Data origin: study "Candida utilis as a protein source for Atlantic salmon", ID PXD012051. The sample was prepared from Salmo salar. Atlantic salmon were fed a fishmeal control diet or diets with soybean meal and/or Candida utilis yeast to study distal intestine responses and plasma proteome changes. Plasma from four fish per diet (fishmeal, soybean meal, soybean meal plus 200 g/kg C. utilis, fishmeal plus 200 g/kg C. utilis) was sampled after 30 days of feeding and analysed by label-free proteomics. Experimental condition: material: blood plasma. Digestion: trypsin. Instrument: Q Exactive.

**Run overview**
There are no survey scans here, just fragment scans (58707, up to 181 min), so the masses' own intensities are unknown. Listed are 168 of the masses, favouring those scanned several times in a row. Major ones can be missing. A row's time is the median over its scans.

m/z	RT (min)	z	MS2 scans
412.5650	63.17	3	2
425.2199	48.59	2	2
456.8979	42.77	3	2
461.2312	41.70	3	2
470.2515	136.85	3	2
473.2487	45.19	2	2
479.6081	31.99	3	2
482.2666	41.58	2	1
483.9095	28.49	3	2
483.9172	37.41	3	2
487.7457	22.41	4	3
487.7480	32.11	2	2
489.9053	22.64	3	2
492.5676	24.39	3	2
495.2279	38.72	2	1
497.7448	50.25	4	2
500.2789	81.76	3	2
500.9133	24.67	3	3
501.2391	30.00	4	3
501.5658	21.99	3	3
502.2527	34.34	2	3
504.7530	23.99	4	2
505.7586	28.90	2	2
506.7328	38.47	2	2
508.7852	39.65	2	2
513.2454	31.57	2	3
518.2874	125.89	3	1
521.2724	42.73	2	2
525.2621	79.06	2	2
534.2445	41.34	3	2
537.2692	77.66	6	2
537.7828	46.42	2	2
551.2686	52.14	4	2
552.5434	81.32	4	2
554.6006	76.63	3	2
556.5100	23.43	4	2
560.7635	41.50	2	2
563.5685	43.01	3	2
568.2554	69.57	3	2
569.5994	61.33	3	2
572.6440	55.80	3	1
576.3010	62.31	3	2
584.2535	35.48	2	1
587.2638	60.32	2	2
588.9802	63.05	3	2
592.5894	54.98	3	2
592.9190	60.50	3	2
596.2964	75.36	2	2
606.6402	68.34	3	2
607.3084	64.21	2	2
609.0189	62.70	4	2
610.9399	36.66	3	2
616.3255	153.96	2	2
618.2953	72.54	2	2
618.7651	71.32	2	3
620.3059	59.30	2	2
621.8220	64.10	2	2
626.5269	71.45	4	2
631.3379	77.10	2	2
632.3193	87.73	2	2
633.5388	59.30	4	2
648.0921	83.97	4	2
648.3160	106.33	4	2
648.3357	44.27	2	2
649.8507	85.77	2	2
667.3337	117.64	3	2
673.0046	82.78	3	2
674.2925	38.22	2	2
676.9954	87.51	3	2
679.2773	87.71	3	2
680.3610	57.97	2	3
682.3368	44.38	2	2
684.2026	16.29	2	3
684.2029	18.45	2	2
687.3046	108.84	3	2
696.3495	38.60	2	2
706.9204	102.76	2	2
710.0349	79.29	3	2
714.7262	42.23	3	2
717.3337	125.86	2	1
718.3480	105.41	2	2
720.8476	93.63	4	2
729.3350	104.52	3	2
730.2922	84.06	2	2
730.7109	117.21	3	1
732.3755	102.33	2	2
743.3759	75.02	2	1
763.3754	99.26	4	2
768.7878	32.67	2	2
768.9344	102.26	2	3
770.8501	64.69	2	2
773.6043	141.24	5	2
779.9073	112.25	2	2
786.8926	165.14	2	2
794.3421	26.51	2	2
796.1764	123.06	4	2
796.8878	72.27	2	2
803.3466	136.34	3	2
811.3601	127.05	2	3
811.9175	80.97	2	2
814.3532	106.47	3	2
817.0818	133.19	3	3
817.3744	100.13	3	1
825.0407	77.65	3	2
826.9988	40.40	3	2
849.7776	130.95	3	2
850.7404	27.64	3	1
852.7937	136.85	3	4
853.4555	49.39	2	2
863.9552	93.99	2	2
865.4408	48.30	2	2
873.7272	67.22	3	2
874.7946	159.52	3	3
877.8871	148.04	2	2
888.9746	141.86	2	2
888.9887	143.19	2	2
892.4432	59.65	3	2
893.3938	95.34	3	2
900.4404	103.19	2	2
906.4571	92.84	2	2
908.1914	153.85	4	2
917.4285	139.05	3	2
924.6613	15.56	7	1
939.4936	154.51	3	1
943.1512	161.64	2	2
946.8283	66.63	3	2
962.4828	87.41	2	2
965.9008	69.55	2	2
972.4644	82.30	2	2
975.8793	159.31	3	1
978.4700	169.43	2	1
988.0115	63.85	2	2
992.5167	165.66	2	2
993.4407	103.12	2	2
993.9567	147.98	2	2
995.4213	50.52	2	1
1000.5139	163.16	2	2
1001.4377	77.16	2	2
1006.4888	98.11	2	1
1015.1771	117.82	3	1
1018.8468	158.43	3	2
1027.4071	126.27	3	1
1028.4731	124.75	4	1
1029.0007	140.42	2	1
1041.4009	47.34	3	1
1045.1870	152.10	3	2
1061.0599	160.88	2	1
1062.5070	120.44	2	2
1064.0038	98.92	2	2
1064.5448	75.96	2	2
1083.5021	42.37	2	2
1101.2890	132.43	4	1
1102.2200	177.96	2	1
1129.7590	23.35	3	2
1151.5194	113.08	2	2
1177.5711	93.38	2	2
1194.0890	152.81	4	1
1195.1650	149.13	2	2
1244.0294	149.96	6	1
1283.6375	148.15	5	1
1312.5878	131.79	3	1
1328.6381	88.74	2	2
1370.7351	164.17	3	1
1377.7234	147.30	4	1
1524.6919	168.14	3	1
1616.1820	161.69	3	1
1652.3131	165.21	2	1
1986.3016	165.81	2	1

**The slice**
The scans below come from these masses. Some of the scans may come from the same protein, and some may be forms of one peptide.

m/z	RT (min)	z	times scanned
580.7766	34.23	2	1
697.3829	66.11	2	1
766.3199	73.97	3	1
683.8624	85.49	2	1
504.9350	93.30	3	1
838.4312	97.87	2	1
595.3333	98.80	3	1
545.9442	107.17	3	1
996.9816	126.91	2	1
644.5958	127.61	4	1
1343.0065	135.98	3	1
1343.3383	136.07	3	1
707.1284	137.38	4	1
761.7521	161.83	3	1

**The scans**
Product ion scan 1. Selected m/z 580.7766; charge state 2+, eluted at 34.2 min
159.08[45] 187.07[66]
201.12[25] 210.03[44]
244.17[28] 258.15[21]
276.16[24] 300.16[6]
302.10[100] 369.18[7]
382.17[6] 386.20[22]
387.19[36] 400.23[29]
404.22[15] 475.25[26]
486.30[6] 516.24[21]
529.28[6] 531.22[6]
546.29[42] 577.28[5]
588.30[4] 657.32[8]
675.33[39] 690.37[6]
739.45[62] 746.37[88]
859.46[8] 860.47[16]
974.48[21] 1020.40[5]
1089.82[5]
Identified fragments: [(159.08, "a2"), (187.07, "b2"), (258.15, "y2-H2O"), (276.16, "y2"), (300.16, "int DLA"), (302.10, "b3"), (386.20, "y3-H2O"), (387.19, "y3-NH3"), (404.22, "y3"), (475.25, "y4"), (546.29, "y5"), (657.32, "y6-H2O"), (675.33, "y6"), (746.37, "y7"), (859.46, "y8"), (974.48, "y9")]
Peptide: GEDLAEAAQEK
Chance of being right: 99%
From: Haptoglobin-like (LOC106598822, A0A1S3R0A6)

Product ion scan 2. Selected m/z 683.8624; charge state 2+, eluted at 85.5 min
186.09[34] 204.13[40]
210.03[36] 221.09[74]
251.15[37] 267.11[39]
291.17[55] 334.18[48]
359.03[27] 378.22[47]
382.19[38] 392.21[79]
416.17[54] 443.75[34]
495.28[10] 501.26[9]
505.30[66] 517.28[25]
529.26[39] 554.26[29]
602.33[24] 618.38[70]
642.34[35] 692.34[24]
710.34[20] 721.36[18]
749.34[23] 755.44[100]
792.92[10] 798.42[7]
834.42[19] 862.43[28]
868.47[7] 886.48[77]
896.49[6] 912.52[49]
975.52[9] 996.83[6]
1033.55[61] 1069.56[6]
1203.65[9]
Identified fragments: [(204.13, "y2"), (221.09, "b2"), (251.15, "int HL"), (291.17, "y3"), (334.18, "b3"), (378.22, "y7^2+"), (382.19, "int MHL"), (392.21, "y4"), (416.17, "int FMH"), (443.75, "y8^2+"), (495.28, "int MHLI"), (505.30, "y5"), (517.28, "y9^2+"), (529.26, "int IFMH"), (602.33, "y11^2+"), (618.38, "y6"), (749.34, "b6"), (755.44, "y7"), (862.43, "b7"), (868.47, "y8-H2O"), (886.48, "y8"), (975.52, "b8"), (1033.55, "y9"), (1203.65, "y11")]
Peptide: YGIFMHLITSGK
Chance of being right: 99%
From: Apolipoprotein B-100 isoform X1 (apobb.1, A0A1S3M8X5)

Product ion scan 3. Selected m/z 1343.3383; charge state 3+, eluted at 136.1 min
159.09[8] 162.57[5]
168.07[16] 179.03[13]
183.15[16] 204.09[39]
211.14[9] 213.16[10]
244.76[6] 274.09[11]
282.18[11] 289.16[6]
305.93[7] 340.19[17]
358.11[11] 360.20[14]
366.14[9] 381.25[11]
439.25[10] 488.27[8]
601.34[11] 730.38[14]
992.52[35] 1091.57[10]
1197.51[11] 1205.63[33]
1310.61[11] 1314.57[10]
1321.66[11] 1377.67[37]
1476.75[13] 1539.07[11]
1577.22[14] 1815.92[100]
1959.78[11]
Identified fragments: [(159.09, "imm. W"), (183.15, "int IP-CO"), (211.14, "int IP"), (213.16, "b2"), (282.18, "b3-H2O"), (289.16, "y2"), (340.19, "int PLE"), (360.20, "y3"), (381.25, "b4-H2O"), (439.25, "int PLEV"), (601.34, "y5"), (730.38, "y6"), (992.52, "y8"), (1091.57, "y9"), (1205.63, "y10"), (1377.67, "y12"), (1476.75, "y13"), (1815.92, "y16")]
Peptide: LVSVWDTVGSDAHDSGSNAVVIPLEVGDNVYVELQANR picked at isotope +3
Chance of being right: 85%
From: Complement C1q-like protein 2 isoform X1 (LOC106601034, A0A1S3R8C1)

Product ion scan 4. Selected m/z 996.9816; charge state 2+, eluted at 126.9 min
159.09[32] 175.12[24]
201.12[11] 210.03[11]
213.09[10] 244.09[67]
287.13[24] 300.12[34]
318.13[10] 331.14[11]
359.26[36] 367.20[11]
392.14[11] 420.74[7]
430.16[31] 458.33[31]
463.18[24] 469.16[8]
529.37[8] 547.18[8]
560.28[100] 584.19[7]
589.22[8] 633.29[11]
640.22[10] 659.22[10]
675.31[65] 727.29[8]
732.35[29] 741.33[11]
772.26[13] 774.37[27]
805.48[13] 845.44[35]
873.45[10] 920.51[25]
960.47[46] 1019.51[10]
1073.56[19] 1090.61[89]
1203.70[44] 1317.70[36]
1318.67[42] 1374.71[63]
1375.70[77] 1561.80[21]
Identified fragments: [(244.09, "b3"), (359.26, "y3"), (392.14, "int DEF"), (430.16, "b5"), (458.33, "y4"), (463.18, "int DEFA"), (469.16, "b6-H2O"), (529.37, "y5"), (584.19, "b7-H2O"), (659.22, "b8"), (772.26, "b9-H2O"), (805.48, "y7"), (920.51, "y8"), (1090.61, "y10"), (1203.70, "y11"), (1317.70, "y12-NH3")]
Peptide: AGDADGDGMIGIDEFAVLVK
Chance of being right: 99%
From: Parvalbumin beta 1 (Q91482)

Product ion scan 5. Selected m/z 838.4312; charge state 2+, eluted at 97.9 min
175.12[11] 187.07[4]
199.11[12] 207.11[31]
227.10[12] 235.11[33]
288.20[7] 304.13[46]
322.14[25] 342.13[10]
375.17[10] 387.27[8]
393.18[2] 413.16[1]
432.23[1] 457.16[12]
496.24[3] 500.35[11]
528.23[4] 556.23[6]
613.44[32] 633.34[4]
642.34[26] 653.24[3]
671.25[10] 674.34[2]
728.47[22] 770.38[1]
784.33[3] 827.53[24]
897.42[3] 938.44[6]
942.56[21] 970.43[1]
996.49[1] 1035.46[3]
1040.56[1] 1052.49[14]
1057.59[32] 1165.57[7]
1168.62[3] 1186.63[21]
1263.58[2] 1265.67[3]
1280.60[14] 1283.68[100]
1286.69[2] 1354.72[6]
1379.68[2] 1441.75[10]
Identified fragments: [(175.12, "y1"), (199.11, "int PE-CO"), (207.11, "a2"), (227.10, "int PE"), (235.11, "b2"), (288.20, "y2"), (304.13, "b3-H2O"), (322.14, "b3"), (342.13, "int PED"), (375.17, "b4-H2O"), (387.27, "y3"), (393.18, "b4"), (413.16, "int APED"), (457.16, "int PEDD"), (500.35, "y4"), (556.23, "int PEDDV"), (613.44, "y5"), (633.34, "y11-H2O^2+"), (642.34, "y11^2+"), (728.47, "y6"), (827.53, "y7"), (942.56, "y8"), (1040.56, "y9-NH3"), (1057.59, "y9"), (1168.62, "y10-H2O"), (1186.63, "y10"), (1265.67, "y11-H2O"), (1283.68, "y11"), (1354.72, "y12"), (1441.75, "y13")]
Peptide: YASAPEDDVDILVIR
Chance of being right: 99%
From: Apolipoprotein B-100 isoform X1 (apobb.1, A0A1S3M8X5)

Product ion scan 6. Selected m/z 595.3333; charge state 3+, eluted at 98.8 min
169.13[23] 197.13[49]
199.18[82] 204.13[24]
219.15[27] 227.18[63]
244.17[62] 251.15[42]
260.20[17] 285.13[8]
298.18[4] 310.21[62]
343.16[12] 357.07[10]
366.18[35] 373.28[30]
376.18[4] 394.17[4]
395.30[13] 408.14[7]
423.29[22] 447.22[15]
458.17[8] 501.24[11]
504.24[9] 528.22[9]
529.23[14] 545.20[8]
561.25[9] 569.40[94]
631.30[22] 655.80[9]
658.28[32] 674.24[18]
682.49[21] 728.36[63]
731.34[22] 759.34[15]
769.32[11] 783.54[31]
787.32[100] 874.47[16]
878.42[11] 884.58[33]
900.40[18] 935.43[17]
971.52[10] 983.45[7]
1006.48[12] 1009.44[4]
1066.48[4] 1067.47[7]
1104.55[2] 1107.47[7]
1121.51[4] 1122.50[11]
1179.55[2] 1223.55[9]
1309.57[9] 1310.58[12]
Identified fragments: [(251.15, "b2"), (260.20, "y2"), (310.21, "int LPV"), (366.18, "b3"), (373.28, "y3"), (394.17, "b6^2+"), (408.14, "int DYE"), (423.29, "int LPVL"), (529.23, "b4"), (545.20, "int HDYE"), (569.40, "y5"), (658.28, "b5"), (682.49, "y6"), (769.32, "b6-H2O"), (783.54, "y7"), (787.32, "b6"), (884.58, "y8"), (900.40, "b7"), (983.45, "b8-H2O")]
Peptide: LHDYEEITTLPVLLK
Chance of being right: 99%
From: Apolipoprotein B-100 isoform X1 (apobb.1, A0A1S3M8X5)

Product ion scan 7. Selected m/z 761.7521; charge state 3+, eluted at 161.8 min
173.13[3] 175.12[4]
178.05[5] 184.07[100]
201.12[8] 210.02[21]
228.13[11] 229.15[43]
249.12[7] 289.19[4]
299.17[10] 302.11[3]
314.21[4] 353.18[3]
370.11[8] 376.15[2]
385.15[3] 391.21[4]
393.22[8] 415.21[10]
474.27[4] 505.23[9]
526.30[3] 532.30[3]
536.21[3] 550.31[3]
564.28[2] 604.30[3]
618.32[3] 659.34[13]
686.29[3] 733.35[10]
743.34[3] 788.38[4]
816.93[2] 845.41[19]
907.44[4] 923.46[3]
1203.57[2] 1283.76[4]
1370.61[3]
Identified fragments: none made
Peptide: none found

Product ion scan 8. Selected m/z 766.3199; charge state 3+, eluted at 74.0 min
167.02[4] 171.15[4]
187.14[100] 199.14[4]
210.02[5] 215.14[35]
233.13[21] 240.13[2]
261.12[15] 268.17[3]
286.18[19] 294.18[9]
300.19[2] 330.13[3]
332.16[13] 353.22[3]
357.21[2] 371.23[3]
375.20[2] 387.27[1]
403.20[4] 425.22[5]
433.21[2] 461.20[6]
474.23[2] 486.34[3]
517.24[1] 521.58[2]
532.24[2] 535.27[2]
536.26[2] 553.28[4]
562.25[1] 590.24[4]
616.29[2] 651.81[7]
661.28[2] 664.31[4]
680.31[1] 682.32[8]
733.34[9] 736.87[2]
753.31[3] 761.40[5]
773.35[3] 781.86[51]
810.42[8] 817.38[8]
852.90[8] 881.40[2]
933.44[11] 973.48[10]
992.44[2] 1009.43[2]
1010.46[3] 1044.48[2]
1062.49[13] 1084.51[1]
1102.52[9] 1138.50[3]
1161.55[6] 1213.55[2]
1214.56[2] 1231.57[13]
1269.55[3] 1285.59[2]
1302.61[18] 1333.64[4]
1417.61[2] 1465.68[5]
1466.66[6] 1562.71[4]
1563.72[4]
Identified fragments: [(562.25, "y11-NH3^2+"), (661.28, "y6-H2O"), (1269.55, "b12")]
Peptide: SNM(ox)GSDKMGMTLSSSSSDN(deam)QSK picked at isotope +1
Chance of being right: 15%
Other candidates: TDDGC(cam)NRDDVFHRTDEGC(cam)K, probability 15%; SN(deam)M(ox)GSDKMGMTLSSSSSDNQSK picked at isotope +1, probability 15%
From: LOW QUALITY PROTEIN: host cell factor 1b (hcfc1b, A0ABM3D0Z4), if the peptide is right

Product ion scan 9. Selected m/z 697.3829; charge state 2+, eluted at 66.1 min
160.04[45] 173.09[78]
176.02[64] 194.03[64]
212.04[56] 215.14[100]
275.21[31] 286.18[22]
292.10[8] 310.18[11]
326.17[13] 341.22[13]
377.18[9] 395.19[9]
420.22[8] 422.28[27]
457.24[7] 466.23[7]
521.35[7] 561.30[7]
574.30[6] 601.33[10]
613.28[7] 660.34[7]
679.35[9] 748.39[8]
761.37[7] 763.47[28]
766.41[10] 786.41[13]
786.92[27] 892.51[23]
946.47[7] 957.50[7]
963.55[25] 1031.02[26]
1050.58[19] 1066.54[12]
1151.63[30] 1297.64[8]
Identified fragments: [(215.14, "a2"), (275.21, "y2"), (326.17, "b3-H2O"), (422.28, "y3"), (521.35, "y4"), (613.28, "b6-H2O"), (763.47, "y6"), (892.51, "y7"), (963.55, "y8"), (1050.58, "y9"), (1151.63, "y10")]
Peptide: ELTSAELEVFKK
Chance of being right: 99%
From: Apolipoprotein M (LOC106571128, A0A1S3M8M8)

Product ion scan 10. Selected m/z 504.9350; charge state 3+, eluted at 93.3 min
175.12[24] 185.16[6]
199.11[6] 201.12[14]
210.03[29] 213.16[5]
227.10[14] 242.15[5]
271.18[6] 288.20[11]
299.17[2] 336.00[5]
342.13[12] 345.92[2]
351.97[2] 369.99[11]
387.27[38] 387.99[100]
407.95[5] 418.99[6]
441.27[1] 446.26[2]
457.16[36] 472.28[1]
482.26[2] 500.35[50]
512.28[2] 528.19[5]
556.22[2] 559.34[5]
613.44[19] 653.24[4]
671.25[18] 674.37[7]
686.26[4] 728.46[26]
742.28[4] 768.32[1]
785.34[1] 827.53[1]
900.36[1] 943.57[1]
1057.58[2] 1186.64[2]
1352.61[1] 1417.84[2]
Relative to scan 5, this peptide measures about 163.06 Da lighter. Recurring here: scan 5's y2, y3, y4, y5, y6, y7, y9 and y10.
Identified fragments: [(175.12, "y1"), (271.18, "y2-NH3"), (288.20, "y2"), (342.13, "int PED"), (387.27, "y3"), (441.27, "int VDIL"), (457.16, "int PEDD"), (500.35, "y4"), (556.22, "int PEDDV"), (613.44, "y5"), (671.25, "int PEDDVD"), (686.26, "b7"), (728.46, "y6"), (785.34, "b8"), (827.53, "y7"), (900.36, "b9"), (1057.58, "y9"), (1186.64, "y10")]
Peptide: ASAPEDDVDILVIR
Chance of being right: 99%
From: Apolipoprotein B-100 isoform X1 (apobb.1, A0A1S3M8X5)

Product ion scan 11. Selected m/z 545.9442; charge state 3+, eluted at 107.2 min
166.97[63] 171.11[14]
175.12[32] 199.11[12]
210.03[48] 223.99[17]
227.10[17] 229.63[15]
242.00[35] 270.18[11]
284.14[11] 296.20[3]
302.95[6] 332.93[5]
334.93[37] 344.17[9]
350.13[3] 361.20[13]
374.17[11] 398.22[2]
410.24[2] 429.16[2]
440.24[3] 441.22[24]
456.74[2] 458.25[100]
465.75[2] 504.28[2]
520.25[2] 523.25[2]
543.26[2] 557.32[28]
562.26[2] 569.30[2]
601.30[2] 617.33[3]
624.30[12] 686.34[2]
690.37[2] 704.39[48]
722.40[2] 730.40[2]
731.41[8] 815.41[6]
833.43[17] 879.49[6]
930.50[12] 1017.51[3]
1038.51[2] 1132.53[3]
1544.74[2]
Identified fragments: [(171.11, "int GL"), (175.12, "y1"), (199.11, "int PE-CO"), (227.10, "int PE"), (229.63, "y3^2+"), (270.18, "b3"), (284.14, "int PW"), (344.17, "y2-NH3"), (350.13, "int AYD"), (361.20, "y2"), (374.17, "int PEF"), (429.16, "int DSPE"), (440.24, "y3-H2O"), (441.22, "y3-NH3"), (456.74, "y7-H2O^2+"), (458.25, "y3"), (465.75, "y7^2+"), (504.28, "b5"), (557.32, "y4"), (601.30, "b6-H2O"), (704.39, "y5"), (815.41, "y6-H2O"), (833.43, "y6"), (930.50, "y7"), (1017.51, "y8"), (1132.53, "y9")]
Peptide: VGLAYDSPEFVPWR
Chance of being right: 99%
From: Lipocalin-15 (lcn15, A0A1S3PHD4)

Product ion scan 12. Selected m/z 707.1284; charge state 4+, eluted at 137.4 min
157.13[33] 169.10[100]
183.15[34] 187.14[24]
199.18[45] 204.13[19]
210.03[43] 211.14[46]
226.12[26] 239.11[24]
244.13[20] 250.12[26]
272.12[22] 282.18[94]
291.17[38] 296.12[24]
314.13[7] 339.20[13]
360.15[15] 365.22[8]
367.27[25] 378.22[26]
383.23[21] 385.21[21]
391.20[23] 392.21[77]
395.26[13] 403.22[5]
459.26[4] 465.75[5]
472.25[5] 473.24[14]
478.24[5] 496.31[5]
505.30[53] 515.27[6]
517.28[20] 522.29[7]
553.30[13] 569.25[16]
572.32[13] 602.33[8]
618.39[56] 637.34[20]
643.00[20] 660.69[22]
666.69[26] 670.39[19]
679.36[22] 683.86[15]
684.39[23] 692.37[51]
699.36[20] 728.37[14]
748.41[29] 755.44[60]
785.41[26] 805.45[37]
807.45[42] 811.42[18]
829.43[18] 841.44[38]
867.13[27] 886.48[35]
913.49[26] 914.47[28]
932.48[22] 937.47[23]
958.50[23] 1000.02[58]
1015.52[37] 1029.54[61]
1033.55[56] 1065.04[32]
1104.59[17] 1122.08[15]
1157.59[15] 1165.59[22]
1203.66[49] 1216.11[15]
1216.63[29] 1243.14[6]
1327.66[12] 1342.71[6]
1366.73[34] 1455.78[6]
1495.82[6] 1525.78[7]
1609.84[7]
Against scan 2, the neutral mass is about 1458.77 Da heavier. Recurring here: scan 2's y6, y7, y7^2+, y8, y9, y9^2+, y11 and y11^2+.
Identified fragments: [(183.15, "a2"), (204.13, "y2"), (211.14, "b2"), (282.18, "b3"), (291.17, "y3"), (367.27, "a4"), (378.22, "y7^2+"), (383.23, "int PAIT"), (392.21, "y4"), (395.26, "b4"), (403.22, "int ITST"), (496.31, "b5"), (505.30, "y5"), (517.28, "y9^2+"), (602.33, "y11^2+"), (618.39, "y6"), (683.86, "y12^2+"), (684.39, "b7"), (755.44, "y7"), (886.48, "y8"), (914.47, "y16^2+"), (1033.55, "y9"), (1122.08, "y20^2+"), (1165.59, "y21^2+"), (1203.66, "y11"), (1216.11, "y22^2+"), (1366.73, "y12"), (1609.84, "y14")]
Peptide: LPAITSTLNSFADKYGIFMHLITSGK
Chance of being right: 99%
From: Apolipoprotein B-100 isoform X1 (apobb.1, A0A1S3M8X5)

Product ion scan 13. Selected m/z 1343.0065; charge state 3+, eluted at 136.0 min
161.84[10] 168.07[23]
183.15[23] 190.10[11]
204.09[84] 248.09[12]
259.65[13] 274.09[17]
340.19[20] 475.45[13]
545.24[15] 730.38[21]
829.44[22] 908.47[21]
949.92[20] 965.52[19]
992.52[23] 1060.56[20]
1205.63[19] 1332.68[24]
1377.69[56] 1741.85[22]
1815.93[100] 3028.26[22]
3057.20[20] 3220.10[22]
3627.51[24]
Identified fragments: [(340.19, "int PLE"), (730.38, "y6"), (829.44, "y7"), (908.47, "y16^2+"), (949.92, "b19^2+"), (992.52, "y8"), (1205.63, "y10"), (1377.69, "y12"), (1815.93, "y16")]
Peptide: LVSVWDTVGSDAHDSGSNAVVIPLEVGDNVYVELQANR picked at isotope +2
Chance of being right: 60%
From: Complement C1q-like protein 2 isoform X1 (LOC106601034, A0A1S3R8C1), if the peptide is right

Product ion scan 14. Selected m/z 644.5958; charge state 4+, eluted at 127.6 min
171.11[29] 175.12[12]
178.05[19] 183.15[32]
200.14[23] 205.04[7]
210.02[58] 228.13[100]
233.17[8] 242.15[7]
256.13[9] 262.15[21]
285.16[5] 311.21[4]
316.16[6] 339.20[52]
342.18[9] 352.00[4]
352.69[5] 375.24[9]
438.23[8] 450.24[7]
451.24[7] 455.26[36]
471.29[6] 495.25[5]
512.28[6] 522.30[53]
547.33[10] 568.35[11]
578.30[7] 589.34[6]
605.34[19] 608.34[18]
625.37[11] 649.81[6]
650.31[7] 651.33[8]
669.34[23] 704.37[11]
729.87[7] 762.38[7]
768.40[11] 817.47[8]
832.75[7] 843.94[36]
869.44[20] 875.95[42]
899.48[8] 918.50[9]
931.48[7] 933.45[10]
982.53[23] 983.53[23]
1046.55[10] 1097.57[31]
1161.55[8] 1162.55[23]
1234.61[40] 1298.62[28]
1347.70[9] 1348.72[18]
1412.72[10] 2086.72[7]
Identified fragments: [(175.12, "y1"), (200.14, "a2"), (228.13, "b2"), (262.15, "y2"), (375.24, "y3"), (438.23, "b4-NH3"), (455.26, "b4"), (762.38, "y7")]
Peptide: QVQVSFVSRIPVAFPTGDANSLSR
Chance of being right: 40%
From: DmX-like protein 1 (dmxl1, A0ABM3DWH0), if the peptide is right

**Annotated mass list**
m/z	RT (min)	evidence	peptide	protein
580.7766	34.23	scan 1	GEDLAEAAQEK	Haptoglobin-like (A0A1S3R0A6)
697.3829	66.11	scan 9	ELTSAELEVFKK	Apolipoprotein M (A0A1S3M8M8)
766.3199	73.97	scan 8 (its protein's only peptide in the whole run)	SNM(ox)GSDKMGMTLSSSSSDN(deam)QSK picked at isotope +1 (only a guess)	hcfc1b, if the peptide is right (rests on one peptide)
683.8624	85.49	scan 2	YGIFMHLITSGK	apobb.1
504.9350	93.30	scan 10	ASAPEDDVDILVIR	apobb.1
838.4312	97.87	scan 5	YASAPEDDVDILVIR	apobb.1
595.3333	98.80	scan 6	LHDYEEITTLPVLLK	apobb.1
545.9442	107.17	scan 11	VGLAYDSPEFVPWR	lcn15
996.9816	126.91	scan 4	AGDADGDGMIGIDEFAVLVK	Parvalbumin beta 1 (Q91482)
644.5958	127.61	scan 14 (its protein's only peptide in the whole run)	QVQVSFVSRIPVAFPTGDANSLSR (only a guess)	dmxl1, if the peptide is right (rests on one peptide)
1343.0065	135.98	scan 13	LVSVWDTVGSDAHDSGSNAVVIPLEVGDNVYVELQANR picked at isotope +2 (uncertain)	Complement C1q-like protein 2 isoform X1 (A0A1S3R8C1), if the peptide is right
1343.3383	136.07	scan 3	LVSVWDTVGSDAHDSGSNAVVIPLEVGDNVYVELQANR picked at isotope +3	Complement C1q-like protein 2 isoform X1 (A0A1S3R8C1)
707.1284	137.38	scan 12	LPAITSTLNSFADKYGIFMHLITSGK	apobb.1
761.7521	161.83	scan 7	unknown	-

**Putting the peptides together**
- Scans 2, 5, 6, 10 and 12: 5 peptides of Apolipoprotein B-100 isoform X1 (apobb.1, A0A1S3M8X5). These scans cover residues 3479-3493, 3524-3549 and 3591-3605 of its 3630 residues.